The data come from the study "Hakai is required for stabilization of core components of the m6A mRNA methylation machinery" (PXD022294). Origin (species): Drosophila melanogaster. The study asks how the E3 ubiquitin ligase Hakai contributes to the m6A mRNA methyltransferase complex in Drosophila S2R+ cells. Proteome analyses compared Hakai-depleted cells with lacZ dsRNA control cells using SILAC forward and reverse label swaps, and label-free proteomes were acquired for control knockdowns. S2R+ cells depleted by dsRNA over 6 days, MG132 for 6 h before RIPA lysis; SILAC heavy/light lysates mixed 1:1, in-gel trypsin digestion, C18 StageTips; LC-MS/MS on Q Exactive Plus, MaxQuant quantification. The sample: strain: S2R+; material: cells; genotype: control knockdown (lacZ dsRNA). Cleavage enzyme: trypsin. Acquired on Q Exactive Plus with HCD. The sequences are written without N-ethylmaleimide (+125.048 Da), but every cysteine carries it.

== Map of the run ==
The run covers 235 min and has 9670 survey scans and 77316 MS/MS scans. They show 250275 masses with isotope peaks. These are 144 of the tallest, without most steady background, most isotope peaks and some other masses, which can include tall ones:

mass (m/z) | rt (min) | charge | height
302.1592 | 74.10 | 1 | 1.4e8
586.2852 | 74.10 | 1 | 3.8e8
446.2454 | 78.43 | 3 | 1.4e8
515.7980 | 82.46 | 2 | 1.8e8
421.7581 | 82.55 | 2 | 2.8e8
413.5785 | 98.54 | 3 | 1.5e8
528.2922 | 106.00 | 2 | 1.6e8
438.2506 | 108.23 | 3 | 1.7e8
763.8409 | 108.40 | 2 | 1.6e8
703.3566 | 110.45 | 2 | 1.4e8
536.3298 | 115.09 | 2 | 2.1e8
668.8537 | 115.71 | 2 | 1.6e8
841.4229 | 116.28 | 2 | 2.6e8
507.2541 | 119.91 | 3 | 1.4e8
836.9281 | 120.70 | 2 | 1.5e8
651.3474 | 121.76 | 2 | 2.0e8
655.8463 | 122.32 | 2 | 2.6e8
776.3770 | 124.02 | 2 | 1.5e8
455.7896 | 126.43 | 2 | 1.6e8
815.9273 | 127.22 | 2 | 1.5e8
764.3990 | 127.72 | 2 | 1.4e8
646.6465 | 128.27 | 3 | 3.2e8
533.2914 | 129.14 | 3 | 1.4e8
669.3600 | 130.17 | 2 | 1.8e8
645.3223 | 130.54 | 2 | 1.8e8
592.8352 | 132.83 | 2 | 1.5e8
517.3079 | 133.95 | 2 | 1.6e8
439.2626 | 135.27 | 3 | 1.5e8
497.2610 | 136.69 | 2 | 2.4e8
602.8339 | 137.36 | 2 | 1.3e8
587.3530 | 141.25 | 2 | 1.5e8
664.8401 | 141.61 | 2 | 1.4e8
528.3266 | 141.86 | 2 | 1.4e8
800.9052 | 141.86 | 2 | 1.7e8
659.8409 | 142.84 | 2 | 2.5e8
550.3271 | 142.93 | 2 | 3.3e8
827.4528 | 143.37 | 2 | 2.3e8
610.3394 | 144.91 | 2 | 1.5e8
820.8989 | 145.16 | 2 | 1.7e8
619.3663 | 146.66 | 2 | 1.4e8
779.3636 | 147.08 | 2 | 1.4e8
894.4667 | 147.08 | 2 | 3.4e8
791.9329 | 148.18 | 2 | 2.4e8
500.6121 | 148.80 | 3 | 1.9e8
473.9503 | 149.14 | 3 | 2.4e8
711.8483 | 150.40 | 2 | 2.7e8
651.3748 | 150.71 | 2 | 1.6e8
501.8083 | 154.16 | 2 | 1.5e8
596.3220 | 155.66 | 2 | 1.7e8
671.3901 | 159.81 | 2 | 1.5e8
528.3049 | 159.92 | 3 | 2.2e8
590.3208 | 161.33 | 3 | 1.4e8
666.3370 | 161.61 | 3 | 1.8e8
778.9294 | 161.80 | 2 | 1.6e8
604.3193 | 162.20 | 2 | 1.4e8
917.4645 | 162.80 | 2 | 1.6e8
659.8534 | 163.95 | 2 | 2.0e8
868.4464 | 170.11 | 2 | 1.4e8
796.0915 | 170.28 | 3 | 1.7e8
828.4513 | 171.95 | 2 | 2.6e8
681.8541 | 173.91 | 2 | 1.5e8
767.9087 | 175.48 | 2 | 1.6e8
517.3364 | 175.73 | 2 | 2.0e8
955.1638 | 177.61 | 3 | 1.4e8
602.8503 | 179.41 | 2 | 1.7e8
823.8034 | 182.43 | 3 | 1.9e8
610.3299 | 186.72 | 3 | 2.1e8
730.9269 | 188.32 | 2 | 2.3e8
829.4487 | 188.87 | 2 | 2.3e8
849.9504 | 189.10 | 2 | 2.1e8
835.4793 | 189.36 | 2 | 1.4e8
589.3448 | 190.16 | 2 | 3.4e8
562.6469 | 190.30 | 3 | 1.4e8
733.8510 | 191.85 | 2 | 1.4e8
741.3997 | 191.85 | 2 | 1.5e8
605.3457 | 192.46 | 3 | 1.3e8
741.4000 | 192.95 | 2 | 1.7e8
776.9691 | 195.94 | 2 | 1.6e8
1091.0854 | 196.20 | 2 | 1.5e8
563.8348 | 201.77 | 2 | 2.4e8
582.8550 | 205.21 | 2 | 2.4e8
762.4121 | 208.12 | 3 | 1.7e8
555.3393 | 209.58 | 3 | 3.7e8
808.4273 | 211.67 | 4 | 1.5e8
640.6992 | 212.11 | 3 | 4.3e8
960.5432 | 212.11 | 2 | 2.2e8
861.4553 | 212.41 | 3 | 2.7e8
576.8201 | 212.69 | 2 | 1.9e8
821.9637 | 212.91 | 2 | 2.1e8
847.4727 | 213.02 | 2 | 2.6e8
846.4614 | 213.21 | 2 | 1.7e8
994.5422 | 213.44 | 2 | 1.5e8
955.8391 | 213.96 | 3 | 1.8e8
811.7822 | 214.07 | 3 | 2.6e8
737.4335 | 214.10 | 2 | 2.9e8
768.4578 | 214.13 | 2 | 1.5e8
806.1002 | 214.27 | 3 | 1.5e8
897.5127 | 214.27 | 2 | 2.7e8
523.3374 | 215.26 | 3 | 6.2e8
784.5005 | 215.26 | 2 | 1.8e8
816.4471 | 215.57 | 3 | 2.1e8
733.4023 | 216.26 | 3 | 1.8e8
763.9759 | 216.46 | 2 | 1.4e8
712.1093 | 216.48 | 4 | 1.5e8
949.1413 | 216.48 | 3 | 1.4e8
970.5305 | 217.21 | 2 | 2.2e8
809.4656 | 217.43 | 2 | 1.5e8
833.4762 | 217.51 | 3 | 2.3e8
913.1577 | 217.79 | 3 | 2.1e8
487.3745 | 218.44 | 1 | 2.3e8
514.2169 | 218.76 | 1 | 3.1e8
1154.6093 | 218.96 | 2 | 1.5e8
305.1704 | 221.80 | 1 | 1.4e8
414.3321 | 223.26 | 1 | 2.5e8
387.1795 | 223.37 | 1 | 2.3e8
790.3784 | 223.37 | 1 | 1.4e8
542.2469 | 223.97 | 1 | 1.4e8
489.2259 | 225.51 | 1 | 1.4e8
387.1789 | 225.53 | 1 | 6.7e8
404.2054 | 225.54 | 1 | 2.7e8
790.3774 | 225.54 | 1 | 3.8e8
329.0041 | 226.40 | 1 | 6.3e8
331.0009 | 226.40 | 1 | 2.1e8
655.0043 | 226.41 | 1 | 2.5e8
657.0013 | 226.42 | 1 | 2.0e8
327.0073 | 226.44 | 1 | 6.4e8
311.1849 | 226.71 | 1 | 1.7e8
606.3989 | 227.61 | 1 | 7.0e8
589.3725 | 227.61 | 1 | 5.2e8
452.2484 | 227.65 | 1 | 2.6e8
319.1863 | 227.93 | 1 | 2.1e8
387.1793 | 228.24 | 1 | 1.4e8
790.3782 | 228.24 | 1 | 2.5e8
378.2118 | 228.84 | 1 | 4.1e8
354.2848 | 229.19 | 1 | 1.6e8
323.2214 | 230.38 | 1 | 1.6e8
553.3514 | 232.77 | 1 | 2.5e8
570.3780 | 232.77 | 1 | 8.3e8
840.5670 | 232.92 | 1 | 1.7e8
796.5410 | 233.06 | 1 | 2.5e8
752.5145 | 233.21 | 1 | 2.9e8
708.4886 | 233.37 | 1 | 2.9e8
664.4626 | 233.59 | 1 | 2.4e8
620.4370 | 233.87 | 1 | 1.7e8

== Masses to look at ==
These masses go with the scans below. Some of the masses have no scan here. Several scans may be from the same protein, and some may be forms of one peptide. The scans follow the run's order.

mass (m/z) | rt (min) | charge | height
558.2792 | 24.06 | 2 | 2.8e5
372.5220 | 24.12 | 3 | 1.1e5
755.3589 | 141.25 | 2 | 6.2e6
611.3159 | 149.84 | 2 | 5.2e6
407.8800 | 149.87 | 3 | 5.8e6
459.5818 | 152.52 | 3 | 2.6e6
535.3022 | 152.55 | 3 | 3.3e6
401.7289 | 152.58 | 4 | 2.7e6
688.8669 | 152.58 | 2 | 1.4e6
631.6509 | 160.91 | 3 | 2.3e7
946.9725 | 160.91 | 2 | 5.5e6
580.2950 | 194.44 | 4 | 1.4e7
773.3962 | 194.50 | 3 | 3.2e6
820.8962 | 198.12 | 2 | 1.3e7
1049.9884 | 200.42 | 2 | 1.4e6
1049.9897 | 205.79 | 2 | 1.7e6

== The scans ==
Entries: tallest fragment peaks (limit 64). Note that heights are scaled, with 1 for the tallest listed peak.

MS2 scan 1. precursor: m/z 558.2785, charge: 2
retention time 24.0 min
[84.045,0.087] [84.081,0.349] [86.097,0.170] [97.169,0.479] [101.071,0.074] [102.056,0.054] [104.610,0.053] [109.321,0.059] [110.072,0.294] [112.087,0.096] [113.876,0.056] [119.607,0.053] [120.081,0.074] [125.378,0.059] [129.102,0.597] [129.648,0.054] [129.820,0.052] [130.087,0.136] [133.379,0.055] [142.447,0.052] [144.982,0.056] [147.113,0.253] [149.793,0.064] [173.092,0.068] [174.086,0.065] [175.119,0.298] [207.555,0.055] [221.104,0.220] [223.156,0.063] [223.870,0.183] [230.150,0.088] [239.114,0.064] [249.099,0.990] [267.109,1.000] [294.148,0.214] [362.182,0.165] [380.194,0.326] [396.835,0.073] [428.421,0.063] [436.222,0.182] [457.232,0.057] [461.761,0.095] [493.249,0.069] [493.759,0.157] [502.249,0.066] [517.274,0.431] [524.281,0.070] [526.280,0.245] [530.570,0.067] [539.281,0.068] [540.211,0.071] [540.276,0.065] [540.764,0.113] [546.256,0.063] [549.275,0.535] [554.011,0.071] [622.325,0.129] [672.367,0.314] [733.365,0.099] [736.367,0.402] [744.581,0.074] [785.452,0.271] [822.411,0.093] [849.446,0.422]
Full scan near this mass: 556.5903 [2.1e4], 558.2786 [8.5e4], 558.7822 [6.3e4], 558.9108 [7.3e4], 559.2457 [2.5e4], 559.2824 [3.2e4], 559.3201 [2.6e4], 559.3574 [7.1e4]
Ranking:
1. EHINSVAAM[Oxidation]K - 99%
Fragment assignments:
- immonium E-H2O, 84.045
- immonium K-NH3, 84.081
- immonium L/I, 86.097
- a1+, 102.056
- immonium H, 110.072
- y1-H2O+, 129.102
- y1-NH3+, 130.087
- y1+, 147.113
- y2-CH4SO+, 230.150
- a2+, 239.114
- b2-H2O+, 249.099
- b2+, 267.109
- y2+, 294.148
- b3-H2O+, 362.182
- b3+, 380.194
- y4+, 436.222
- y9-CH4SO++, 461.761
- y9++, 493.759
- prec-CH4SO++, 526.280
- prec-H2O++, 549.275
- y6+, 622.325
- y7-CH4SO+, 672.367
- b7-H2O+, 733.365
- y7+, 736.367
- y8-CH4SO+, 785.452
- b8+, 822.411
- y8+, 849.446

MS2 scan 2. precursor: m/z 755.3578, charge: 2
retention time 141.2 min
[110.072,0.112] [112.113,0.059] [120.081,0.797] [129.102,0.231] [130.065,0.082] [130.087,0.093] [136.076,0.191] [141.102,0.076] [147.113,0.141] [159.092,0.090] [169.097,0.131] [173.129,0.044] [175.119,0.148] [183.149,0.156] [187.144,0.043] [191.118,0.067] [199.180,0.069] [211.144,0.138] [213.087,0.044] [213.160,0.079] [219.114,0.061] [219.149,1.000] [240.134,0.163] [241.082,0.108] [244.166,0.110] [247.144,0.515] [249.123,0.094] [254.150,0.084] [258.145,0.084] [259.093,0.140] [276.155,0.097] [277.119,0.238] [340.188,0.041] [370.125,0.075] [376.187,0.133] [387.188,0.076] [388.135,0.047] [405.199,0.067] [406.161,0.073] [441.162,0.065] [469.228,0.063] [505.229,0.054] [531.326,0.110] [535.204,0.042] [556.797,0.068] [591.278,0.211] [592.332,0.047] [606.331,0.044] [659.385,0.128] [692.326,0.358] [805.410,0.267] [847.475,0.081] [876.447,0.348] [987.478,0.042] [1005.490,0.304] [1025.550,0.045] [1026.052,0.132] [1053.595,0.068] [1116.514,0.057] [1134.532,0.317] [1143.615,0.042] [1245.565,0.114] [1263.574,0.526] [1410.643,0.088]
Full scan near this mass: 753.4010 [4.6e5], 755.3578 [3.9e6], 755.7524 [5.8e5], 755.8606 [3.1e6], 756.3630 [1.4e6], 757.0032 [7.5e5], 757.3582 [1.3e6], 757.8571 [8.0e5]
Ranking:
1. VFEEEALTWEEK - 99%
Fragment assignments:
- immonium F, 120.081
- y1-H2O+, 129.102
- y1-NH3+, 130.087
- y1+, 147.113
- immonium W, 159.092
- a2+, 219.149
- internal EE-H2O, 241.082
- b2+, 247.144
- internal FE-CO, 249.123
- y2-H2O+, 258.145
- internal EE, 259.093
- y2+, 276.155
- internal FE, 277.119
- internal EEE-H2O, 370.125
- b3+, 376.187
- y3-H2O+, 387.188
- internal EEE, 388.135
- y3+, 405.199
- internal FEE, 406.161
- b4+, 505.229
- internal FEEE, 535.204
- y4+, 591.278
- y5+, 692.326
- y6+, 805.410
- y7+, 876.447
- y8-H2O+, 987.478
- y8+, 1005.490
- y9-H2O+, 1116.514
- y9+, 1134.532
- y10-H2O+, 1245.565
- y10+, 1263.574
- y11+, 1410.643

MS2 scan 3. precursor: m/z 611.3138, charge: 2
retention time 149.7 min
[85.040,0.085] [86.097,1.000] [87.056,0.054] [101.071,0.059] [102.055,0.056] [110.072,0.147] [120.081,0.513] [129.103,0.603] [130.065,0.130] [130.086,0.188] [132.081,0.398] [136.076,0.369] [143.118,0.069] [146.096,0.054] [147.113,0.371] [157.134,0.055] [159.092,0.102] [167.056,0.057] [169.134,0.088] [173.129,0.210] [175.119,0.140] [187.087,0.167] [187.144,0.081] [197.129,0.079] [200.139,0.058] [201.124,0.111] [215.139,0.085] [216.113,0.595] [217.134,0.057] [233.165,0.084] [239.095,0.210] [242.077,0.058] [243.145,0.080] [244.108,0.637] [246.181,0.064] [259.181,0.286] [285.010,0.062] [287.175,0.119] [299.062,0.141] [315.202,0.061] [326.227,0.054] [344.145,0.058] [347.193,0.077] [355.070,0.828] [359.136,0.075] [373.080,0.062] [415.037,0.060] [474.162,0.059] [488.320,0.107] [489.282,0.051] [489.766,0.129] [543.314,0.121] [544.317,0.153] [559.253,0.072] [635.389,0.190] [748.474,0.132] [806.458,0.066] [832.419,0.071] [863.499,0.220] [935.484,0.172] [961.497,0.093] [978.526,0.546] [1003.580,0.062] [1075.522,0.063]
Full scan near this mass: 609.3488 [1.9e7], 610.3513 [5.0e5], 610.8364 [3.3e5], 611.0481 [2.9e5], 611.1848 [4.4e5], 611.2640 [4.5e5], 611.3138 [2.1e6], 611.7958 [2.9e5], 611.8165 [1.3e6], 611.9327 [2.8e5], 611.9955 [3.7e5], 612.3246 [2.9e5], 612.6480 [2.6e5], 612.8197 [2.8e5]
Ranking:
1. GWDDLFNKVK - 99%
Fragment assignments:
- immonium L/I, 86.097
- immonium N, 87.056
- immonium F, 120.081
- y1-H2O+, 129.103
- y1-NH3+, 130.086
- y1+, 147.113
- immonium W, 159.092
- a2+, 216.113
- internal NK, 243.145
- b2+, 244.108
- y2+, 246.181
- internal DDL, 344.145
- b3+, 359.136
- b4+, 474.162
- y4+, 488.320
- internal FNKV, 489.282
- y8++, 489.766
- y5+, 635.389
- y6+, 748.474
- y7+, 863.499
- y8-NH3+, 961.497
- y8+, 978.526
- b9+, 1075.522

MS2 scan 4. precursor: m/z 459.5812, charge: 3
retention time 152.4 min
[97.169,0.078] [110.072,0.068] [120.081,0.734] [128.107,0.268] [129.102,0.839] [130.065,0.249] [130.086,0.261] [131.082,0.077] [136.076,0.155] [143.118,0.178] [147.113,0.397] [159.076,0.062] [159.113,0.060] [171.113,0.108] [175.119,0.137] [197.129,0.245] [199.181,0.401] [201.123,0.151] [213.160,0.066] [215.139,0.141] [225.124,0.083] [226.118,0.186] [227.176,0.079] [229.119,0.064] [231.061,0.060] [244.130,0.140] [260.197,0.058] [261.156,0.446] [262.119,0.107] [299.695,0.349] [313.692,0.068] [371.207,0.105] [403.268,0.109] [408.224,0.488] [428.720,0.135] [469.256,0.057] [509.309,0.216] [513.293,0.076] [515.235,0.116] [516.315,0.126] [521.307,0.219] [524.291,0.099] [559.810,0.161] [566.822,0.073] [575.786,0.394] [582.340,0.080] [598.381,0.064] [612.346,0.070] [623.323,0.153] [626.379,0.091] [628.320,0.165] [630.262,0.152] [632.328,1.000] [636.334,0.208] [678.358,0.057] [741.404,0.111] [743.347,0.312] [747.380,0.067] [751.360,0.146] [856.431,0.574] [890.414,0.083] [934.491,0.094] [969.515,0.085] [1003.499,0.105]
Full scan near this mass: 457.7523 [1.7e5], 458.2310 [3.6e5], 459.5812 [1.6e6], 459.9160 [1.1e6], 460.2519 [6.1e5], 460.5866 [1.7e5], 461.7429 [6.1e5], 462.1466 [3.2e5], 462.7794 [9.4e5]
Ranking:
1. IIRGWDDLFNK - 99%
Fragment assignments:
- immonium F, 120.081
- y1-H2O+, 129.102
- y1-NH3+, 130.086
- y2++, 131.082
- y1+, 147.113
- a2+, 199.181
- internal DL-CO, 201.123
- b2+, 227.176
- internal DL, 229.119
- internal DD, 231.061
- y2-NH3+, 244.130
- y2+, 261.156
- internal FN, 262.119
- b5++, 313.692
- b6++, 371.207
- y3+, 408.224
- b7++, 428.720
- internal IRGW, 513.293
- internal RGWD, 515.235
- y4+, 521.307
- y9++, 575.786
- a5+, 598.381
- y10-H2O++, 623.323
- b5+, 626.379
- y10++, 632.328
- y5+, 636.334
- b6+, 741.404
- y6+, 751.360
- b7+, 856.431
- b8+, 969.515

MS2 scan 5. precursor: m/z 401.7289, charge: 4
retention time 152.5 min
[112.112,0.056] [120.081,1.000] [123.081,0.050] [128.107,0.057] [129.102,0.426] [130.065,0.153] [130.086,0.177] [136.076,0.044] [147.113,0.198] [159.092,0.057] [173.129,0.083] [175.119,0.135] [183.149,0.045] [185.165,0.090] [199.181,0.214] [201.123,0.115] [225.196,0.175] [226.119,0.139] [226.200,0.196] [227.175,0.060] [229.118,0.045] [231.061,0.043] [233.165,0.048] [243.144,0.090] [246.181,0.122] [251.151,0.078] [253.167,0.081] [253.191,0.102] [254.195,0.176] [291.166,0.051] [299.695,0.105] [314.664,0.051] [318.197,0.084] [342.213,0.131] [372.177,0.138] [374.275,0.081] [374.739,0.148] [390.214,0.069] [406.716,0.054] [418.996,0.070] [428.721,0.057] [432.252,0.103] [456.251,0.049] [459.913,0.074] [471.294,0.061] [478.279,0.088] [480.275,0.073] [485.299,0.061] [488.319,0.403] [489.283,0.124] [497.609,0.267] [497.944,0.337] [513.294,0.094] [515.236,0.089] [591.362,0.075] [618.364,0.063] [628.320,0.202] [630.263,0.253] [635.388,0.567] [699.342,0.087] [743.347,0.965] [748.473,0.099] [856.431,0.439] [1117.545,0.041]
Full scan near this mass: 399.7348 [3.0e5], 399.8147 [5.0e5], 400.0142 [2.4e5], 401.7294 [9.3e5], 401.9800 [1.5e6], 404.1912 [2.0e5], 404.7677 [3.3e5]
Against scan 4, the neutral mass is about 227.16 Da heavier. Shared peaks include that scan's b2+, b7+, b7++ and y1+. Shifted by that mass: scan 4's y2+ to 488.319 (y4+ here), y3+ to 635.388 (y5+ here), y4+ to 748.473 (y6+ here).
Ranking:
1. IIRGWDDLFNKVK - 99%
Fragment assignments:
- immonium F, 120.081
- y1-H2O+, 129.102
- y1-NH3+, 130.086
- y1+, 147.113
- immonium W, 159.092
- a2+, 199.181
- internal DL-CO, 201.123
- b2+, 227.175
- internal DL, 229.118
- internal DD, 231.061
- internal NK, 243.144
- y2+, 246.181
- y5++, 318.197
- internal NKV, 342.213
- y3+, 374.275
- y6++, 374.739
- internal FNK, 390.214
- b7++, 428.721
- y7++, 432.252
- y11+++, 459.913
- y4-NH3+, 471.294
- y4+, 488.319
- internal FNKV, 489.283
- y12+++, 497.609
- y12+++ M+1, 497.944
- internal IRGW, 513.294
- internal RGWD, 515.236
- y5-NH3+, 618.364
- y5+, 635.388
- y6+, 748.473
- b7+, 856.431

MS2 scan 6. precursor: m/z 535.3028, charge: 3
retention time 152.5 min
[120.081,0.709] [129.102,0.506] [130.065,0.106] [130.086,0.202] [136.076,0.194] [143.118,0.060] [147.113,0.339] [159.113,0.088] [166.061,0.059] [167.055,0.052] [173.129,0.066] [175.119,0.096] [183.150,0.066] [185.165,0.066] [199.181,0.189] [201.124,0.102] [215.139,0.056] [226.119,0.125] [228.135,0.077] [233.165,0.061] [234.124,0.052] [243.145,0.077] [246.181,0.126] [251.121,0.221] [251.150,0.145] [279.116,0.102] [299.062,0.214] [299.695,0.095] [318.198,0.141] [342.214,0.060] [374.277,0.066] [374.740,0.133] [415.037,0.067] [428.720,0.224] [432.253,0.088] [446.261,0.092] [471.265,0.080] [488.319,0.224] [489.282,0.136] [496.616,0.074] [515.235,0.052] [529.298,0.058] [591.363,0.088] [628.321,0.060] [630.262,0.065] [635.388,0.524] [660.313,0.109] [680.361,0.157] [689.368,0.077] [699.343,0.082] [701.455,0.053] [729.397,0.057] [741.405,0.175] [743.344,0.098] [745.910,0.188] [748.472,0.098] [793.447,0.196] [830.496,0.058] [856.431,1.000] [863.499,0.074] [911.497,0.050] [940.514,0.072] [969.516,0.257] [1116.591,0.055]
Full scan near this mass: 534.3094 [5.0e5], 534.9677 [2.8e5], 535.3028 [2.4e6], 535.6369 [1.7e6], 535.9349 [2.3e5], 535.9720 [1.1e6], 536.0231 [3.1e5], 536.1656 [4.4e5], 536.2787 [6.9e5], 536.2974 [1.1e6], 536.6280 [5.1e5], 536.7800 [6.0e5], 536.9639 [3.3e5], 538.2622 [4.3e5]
Same neutral mass as scan 5, in a different charge state and at about the same time. The peaks in common include that scan's y2+, y3+, y4+, y5+, y5++, y6+, y6++ and y7++.
Ranking:
1. IIRGWDDLFNKVK - 99%
Fragment assignments:
- immonium F, 120.081
- y1-H2O+, 129.102
- y1-NH3+, 130.086
- y1+, 147.113
- a2+, 199.181
- internal NK, 243.145
- y2+, 246.181
- y5++, 318.198
- internal NKV, 342.214
- y3+, 374.277
- y6++, 374.740
- b7++, 428.720
- y7++, 432.253
- y4+, 488.319
- internal FNKV, 489.282
- internal RGWD, 515.235
- prec-H2O+++, 529.298
- y5+, 635.388
- y11-H2O++, 680.361
- y11++, 689.368
- b12++, 729.397
- b6+, 741.405
- y12++, 745.910
- y6+, 748.472
- b7+, 856.431
- y7+, 863.499
- b8+, 969.516
- b9+, 1116.591

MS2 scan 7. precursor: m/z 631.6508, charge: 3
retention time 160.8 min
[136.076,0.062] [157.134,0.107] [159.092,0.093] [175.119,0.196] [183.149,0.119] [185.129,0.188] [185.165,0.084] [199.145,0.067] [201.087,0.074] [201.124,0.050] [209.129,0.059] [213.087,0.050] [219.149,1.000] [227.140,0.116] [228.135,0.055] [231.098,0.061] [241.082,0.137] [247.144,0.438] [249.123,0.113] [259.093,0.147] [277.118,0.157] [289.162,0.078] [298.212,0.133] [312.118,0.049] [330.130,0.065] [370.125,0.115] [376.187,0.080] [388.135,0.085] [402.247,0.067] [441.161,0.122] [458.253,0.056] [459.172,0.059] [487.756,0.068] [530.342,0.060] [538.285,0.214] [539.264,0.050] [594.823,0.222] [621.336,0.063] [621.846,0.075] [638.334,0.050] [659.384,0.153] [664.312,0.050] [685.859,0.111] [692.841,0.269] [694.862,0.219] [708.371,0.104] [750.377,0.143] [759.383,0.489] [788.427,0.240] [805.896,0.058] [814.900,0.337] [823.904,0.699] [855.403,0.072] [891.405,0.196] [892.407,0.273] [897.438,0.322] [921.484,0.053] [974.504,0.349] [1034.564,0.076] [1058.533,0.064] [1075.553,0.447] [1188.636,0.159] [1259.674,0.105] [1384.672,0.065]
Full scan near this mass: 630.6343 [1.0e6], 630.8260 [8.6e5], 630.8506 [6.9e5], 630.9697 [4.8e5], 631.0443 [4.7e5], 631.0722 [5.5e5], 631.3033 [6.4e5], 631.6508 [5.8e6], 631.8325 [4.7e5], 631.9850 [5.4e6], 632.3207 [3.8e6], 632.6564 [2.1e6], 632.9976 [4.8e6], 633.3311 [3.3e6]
Compared with scan 2, this peptide measures about 383.23 Da heavier. Shared peaks include scan 2's b2+ and b3+. Moved by the same mass: that scan's y1+ to 530.342 (y4+ here), y2+ to 659.384 (y5+ here), y3+ to 788.427 (y6+ here), y4+ to 974.504 (y7+ here), y5+ to 1075.553 (y8+ here).
Ranking:
1. VFEEEALTWEEKLNR - 99%
Fragment assignments:
- internal AL-CO, 157.134
- immonium W, 159.092
- y1+, 175.119
- internal AL, 185.129
- internal EA, 201.087
- a2+, 219.149
- internal LN, 228.135
- internal EE-CO, 231.098
- internal EE-H2O, 241.082
- b2+, 247.144
- internal FE-CO, 249.123
- internal EE, 259.093
- internal FE, 277.118
- y2+, 289.162
- internal EEA-H2O, 312.118
- internal EEA, 330.130
- internal EEE-H2O, 370.125
- b3+, 376.187
- internal EEE, 388.135
- y3+, 402.247
- internal EEEA, 459.172
- y7++, 487.756
- y4+, 530.342
- y8++, 538.285
- y9++, 594.823
- y10-H2O++, 621.336
- y5+, 659.384
- y11-H2O++, 685.859
- y11++, 694.862
- y12-H2O++, 750.377
- y12++, 759.383
- y6+, 788.427
- y13-H2O++, 814.900
- y13++, 823.904
- y14++, 897.438
- y7+, 974.504
- y8-NH3+, 1058.533
- y8+, 1075.553
- y9+, 1188.636
- y10+, 1259.674

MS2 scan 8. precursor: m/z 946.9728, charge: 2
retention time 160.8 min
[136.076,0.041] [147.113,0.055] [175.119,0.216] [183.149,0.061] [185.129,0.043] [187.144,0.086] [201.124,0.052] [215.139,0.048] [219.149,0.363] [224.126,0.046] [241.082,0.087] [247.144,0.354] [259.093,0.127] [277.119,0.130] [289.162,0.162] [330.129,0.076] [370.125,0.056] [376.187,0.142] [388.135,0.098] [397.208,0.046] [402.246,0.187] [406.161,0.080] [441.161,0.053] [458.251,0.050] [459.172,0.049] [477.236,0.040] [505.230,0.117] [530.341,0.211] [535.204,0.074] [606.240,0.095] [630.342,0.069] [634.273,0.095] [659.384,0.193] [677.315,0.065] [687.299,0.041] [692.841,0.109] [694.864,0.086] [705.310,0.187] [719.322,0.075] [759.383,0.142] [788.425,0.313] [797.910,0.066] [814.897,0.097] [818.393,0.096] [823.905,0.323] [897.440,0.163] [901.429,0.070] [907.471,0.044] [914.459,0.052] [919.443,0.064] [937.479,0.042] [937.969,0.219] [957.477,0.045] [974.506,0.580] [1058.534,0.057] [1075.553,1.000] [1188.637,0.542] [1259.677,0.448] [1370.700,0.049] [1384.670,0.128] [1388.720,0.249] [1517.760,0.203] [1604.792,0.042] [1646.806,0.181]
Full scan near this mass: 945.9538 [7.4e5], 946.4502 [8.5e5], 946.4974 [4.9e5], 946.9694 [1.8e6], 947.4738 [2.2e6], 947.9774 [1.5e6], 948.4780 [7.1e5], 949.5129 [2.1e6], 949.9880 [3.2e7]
Same neutral mass as scan 7, in a different charge state and at about the same time. The peaks in common include scan 7's y7+, y8+, y9+, y10+, y11++, y12++, y13++ and y14++.
Ranking:
1. VFEEEALTWEEKLNR - 99%
Fragment assignments:
- y1+, 175.119
- internal AL, 185.129
- internal LT-CO, 187.144
- internal LT, 215.139
- a2+, 219.149
- internal EE-H2O, 241.082
- b2+, 247.144
- internal EE, 259.093
- internal FE, 277.119
- y2+, 289.162
- internal EEA, 330.129
- internal EEE-H2O, 370.125
- b3+, 376.187
- internal EEE, 388.135
- y3+, 402.246
- internal FEE, 406.161
- internal EEEA, 459.172
- a4+, 477.236
- b4+, 505.230
- y4+, 530.341
- internal FEEE, 535.204
- y10++, 630.342
- b5+, 634.273
- y5+, 659.384
- a6+, 677.315
- b6-H2O+, 687.299
- y11++, 694.864
- b6+, 705.310
- y12++, 759.383
- y6+, 788.425
- y13-H2O++, 814.897
- b7+, 818.393
- y13++, 823.905
- y14++, 897.440
- b8-H2O+, 901.429
- b8+, 919.443
- prec-H2O++, 937.969
- y7-NH3+, 957.477
- y7+, 974.506
- y8-NH3+, 1058.534
- y8+, 1075.553
- y9+, 1188.637
- y10+, 1259.677
- y11-H2O+, 1370.700
- y11+, 1388.720
- y12+, 1517.760
- b13+, 1604.792
- y13+, 1646.806

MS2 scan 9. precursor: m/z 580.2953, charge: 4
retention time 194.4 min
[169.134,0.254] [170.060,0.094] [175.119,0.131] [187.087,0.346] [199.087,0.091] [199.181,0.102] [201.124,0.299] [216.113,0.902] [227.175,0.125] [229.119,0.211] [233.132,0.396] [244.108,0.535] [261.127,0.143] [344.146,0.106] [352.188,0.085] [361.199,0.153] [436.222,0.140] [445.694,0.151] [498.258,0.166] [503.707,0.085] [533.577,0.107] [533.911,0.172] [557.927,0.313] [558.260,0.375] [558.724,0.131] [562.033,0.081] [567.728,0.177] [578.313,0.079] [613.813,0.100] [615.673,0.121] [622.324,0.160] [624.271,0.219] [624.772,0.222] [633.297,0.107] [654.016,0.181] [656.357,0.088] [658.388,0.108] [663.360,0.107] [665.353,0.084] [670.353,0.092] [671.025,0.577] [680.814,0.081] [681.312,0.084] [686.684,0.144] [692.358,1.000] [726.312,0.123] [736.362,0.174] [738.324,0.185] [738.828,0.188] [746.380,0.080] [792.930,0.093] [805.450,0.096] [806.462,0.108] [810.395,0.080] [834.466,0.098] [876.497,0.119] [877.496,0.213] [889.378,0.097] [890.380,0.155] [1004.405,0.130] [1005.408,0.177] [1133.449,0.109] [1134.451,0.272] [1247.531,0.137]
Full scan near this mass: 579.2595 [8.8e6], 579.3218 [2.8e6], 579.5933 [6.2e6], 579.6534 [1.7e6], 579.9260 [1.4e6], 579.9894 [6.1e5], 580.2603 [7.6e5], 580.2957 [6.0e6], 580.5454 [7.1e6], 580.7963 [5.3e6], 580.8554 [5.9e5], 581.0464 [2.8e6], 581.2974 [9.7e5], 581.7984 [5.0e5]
Compared with scan 1, this peptide measures about 1202.61 Da heavier. Shared peaks include scan 1's y4+, y6+ and y7+.
Ranking:
1. GWDDLFNKVKEHINSVAAM[Oxidation]K - 90%
Fragment assignments:
- a2+, 216.113
- b2+, 244.108
- internal DDL, 344.146
- y4+, 436.222
- y11-NH3++, 613.813
- y16+++, 615.673
- y6+, 622.324
- y17+++, 654.016
- y18+++, 692.358
- y7+, 736.362
- y14++, 792.930
Likely co-fragmented peptide: M[Oxidation]LDILEDYCHWR, charge 3, m/z 578.93; its peaks: y1+ 175.119, b2+ 261.127, y2+ 361.199, y3+ 498.258, y4+ 726.312, y5+ 889.378, y6+ 1004.405, y7+ 1133.449

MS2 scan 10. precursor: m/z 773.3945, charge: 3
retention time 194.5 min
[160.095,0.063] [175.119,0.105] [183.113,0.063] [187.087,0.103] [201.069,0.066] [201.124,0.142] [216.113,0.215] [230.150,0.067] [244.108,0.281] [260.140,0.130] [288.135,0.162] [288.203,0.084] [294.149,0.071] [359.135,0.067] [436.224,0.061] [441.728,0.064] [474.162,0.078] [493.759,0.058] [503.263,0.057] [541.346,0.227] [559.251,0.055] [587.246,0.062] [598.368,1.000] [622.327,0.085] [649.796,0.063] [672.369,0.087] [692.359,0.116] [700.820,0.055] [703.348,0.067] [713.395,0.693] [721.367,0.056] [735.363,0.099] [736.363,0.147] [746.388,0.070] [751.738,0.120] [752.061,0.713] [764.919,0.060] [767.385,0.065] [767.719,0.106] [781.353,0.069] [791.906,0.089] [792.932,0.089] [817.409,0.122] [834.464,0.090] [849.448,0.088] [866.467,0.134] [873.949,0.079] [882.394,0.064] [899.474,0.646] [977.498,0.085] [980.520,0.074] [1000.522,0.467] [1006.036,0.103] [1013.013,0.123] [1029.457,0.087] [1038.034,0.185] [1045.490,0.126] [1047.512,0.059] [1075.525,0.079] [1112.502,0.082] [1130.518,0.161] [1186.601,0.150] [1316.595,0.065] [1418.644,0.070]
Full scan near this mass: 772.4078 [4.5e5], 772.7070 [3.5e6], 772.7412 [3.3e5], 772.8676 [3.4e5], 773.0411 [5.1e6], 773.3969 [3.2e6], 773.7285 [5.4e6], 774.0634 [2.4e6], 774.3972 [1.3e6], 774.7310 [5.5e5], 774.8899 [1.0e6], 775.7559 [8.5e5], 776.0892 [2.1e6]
The same neutral mass as scan 9, in a different charge state and at about the same time. The peaks in common include that scan's b2+, y4+, y6+, y7+, y14++ and y18+++.
Ranking:
1. GWDDLFNKVKEHINSVAAM[Oxidation]K - 99%
Fragment assignments:
- a2+, 216.113
- y2-CH4SO+, 230.150
- b2+, 244.108
- y2+, 294.149
- b3+, 359.135
- y4+, 436.224
- b4+, 474.162
- y9++, 493.759
- a5+, 559.251
- b5+, 587.246
- y6+, 622.327
- y7-CH4SO+, 672.369
- y18+++, 692.359
- b12++, 735.363
- y7+, 736.363
- prec-CH4SO+++, 752.061
- prec-H2O+++, 767.385
- prec-NH3+++, 767.719
- b13++, 791.906
- y14++, 792.932
- y15-CH4SO++, 834.464
- y8+, 849.448
- y15++, 866.467
- b17++, 977.498
- y17++, 980.520
- y18-CH4SO++, 1006.036
- b18++, 1013.013
- y18++, 1038.034
- b9+, 1075.525
- b10-NH3+, 1186.601

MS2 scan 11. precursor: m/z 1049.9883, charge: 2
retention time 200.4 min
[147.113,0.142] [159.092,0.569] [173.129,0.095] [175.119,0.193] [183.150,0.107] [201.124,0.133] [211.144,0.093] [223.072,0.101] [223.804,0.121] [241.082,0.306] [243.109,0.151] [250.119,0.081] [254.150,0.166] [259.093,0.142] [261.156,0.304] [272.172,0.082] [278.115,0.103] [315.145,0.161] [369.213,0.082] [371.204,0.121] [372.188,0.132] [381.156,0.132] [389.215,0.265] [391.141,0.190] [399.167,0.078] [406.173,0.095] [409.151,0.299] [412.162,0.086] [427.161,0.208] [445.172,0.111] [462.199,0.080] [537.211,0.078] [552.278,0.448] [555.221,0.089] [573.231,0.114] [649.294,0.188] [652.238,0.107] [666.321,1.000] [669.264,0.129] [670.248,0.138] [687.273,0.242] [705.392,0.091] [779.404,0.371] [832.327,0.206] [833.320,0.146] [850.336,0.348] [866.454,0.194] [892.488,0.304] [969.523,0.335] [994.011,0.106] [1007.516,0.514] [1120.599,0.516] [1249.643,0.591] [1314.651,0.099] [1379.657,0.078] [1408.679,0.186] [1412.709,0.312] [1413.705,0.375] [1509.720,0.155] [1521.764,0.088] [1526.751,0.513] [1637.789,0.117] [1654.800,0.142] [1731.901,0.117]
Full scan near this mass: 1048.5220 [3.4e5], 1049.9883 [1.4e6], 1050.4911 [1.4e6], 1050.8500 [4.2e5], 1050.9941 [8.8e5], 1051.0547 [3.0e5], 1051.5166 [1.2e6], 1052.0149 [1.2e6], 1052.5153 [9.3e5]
Ranking:
1. [Acetyl]-ESWQNYELDLINYQNK - 75%
Fragment assignments:
- y1+, 147.113
- immonium W, 159.092
- b2-H2O+, 241.082
- internal QN, 243.109
- internal NY-CO, 250.119
- b2+, 259.093
- y2+, 261.156
- internal NY, 278.115
- internal WQ, 315.145
- y3-H2O+, 371.204
- y3-NH3+, 372.188
- y3+, 389.215
- internal QNY, 406.173
- b3-H2O+, 427.161
- b3+, 445.172
- y4+, 552.278
- b4-H2O+, 555.221
- b4+, 573.231
- y5-NH3+, 649.294
- y5+, 666.321
- b5-H2O+, 669.264
- b5-NH3+, 670.248
- b5+, 687.273
- y6+, 779.404
- b6-H2O+, 832.327
- b6+, 850.336
- y7+, 892.488
- y8+, 1007.516
- y9+, 1120.599
- y10+, 1249.643
- y11+, 1412.709
- y11+ M+1, 1413.705
- y12-NH3+, 1509.720
- y12+, 1526.751
- y13-NH3+, 1637.789
- y13+, 1654.800

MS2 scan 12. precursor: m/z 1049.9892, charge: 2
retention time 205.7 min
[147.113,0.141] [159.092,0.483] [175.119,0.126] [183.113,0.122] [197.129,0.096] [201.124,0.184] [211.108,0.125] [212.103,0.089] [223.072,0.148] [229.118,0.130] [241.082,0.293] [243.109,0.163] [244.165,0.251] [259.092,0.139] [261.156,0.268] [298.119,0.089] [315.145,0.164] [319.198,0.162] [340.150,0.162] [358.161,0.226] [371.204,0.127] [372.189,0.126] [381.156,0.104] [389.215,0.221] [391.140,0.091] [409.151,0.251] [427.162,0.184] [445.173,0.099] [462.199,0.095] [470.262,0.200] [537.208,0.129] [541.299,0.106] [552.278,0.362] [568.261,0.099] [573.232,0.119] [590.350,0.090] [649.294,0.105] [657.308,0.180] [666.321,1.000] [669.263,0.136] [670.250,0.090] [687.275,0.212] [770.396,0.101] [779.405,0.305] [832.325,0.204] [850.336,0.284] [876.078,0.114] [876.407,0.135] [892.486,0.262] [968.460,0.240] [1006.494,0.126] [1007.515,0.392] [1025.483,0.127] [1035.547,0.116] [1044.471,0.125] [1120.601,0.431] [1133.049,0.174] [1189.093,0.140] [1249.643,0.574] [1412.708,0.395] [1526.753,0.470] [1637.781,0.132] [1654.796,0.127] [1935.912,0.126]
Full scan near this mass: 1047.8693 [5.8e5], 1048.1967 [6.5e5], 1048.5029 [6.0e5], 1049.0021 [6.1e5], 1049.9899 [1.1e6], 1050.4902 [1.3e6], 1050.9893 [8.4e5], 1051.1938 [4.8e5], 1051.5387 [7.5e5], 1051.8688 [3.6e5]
Ranking:
1. [Acetyl]-ESWQNYELDLINYQNK - 85%
Fragment assignments:
- y1+, 147.113
- immonium W, 159.092
- internal LD-CO, 201.124
- internal LD, 229.118
- b2-H2O+, 241.082
- internal QN, 243.109
- b2+, 259.092
- y2+, 261.156
- internal WQ, 315.145
- internal ELD-H2O, 340.150
- internal ELD, 358.161
- y3-H2O+, 371.204
- y3-NH3+, 372.189
- y3+, 389.215
- b3-H2O+, 427.162
- b3+, 445.173
- y4+, 552.278
- b4+, 573.232
- y5-NH3+, 649.294
- y5+, 666.321
- b5-H2O+, 669.263
- b5-NH3+, 670.250
- b5+, 687.275
- y6+, 779.405
- b6-H2O+, 832.325
- b6+, 850.336
- y7+, 892.486
- y8+, 1007.515
- y9+, 1120.601
- y10+, 1249.643
- y11+, 1412.708
- y12+, 1526.753
- y13-NH3+, 1637.781
- y13+, 1654.796

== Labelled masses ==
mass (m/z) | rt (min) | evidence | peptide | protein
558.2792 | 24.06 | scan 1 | EHINSVAAM[Oxidation]K | Dhc64C
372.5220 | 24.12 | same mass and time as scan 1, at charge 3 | EHINSVAAM[Oxidation]K | Dhc64C
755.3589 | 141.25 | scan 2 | VFEEEALTWEEK | Dhc64C
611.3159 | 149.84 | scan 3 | GWDDLFNKVK | Dhc64C
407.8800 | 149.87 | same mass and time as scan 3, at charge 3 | GWDDLFNKVK | Dhc64C
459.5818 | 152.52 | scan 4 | IIRGWDDLFNK | Dhc64C
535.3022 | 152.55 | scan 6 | IIRGWDDLFNKVK | Dhc64C
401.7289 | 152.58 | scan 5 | IIRGWDDLFNKVK | Dhc64C
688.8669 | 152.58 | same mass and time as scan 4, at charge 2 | IIRGWDDLFNK | Dhc64C
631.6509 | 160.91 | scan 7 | VFEEEALTWEEKLNR | Dhc64C
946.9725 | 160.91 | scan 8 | VFEEEALTWEEKLNR | Dhc64C
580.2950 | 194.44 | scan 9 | GWDDLFNKVKEHINSVAAM[Oxidation]K | Dhc64C
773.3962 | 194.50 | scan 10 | GWDDLFNKVKEHINSVAAM[Oxidation]K | Dhc64C
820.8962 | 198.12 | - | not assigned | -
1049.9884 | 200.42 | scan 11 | [Acetyl]-ESWQNYELDLINYQNK (uncertain) | Dhc64C, if the peptide is right
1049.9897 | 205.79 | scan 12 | [Acetyl]-ESWQNYELDLINYQNK | Dhc64C

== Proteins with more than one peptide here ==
- Scans 1, 2, 3, 4, 5, 6, 7, 8, 9, 10 and 12: 8 peptides of Dynein heavy chain, cytoplasmic (Dhc64C, P37276). These scans cover residues 1458-1473, 1476-1498 and 1505-1519 of its 4639 residues. Scan 11 may belong here too.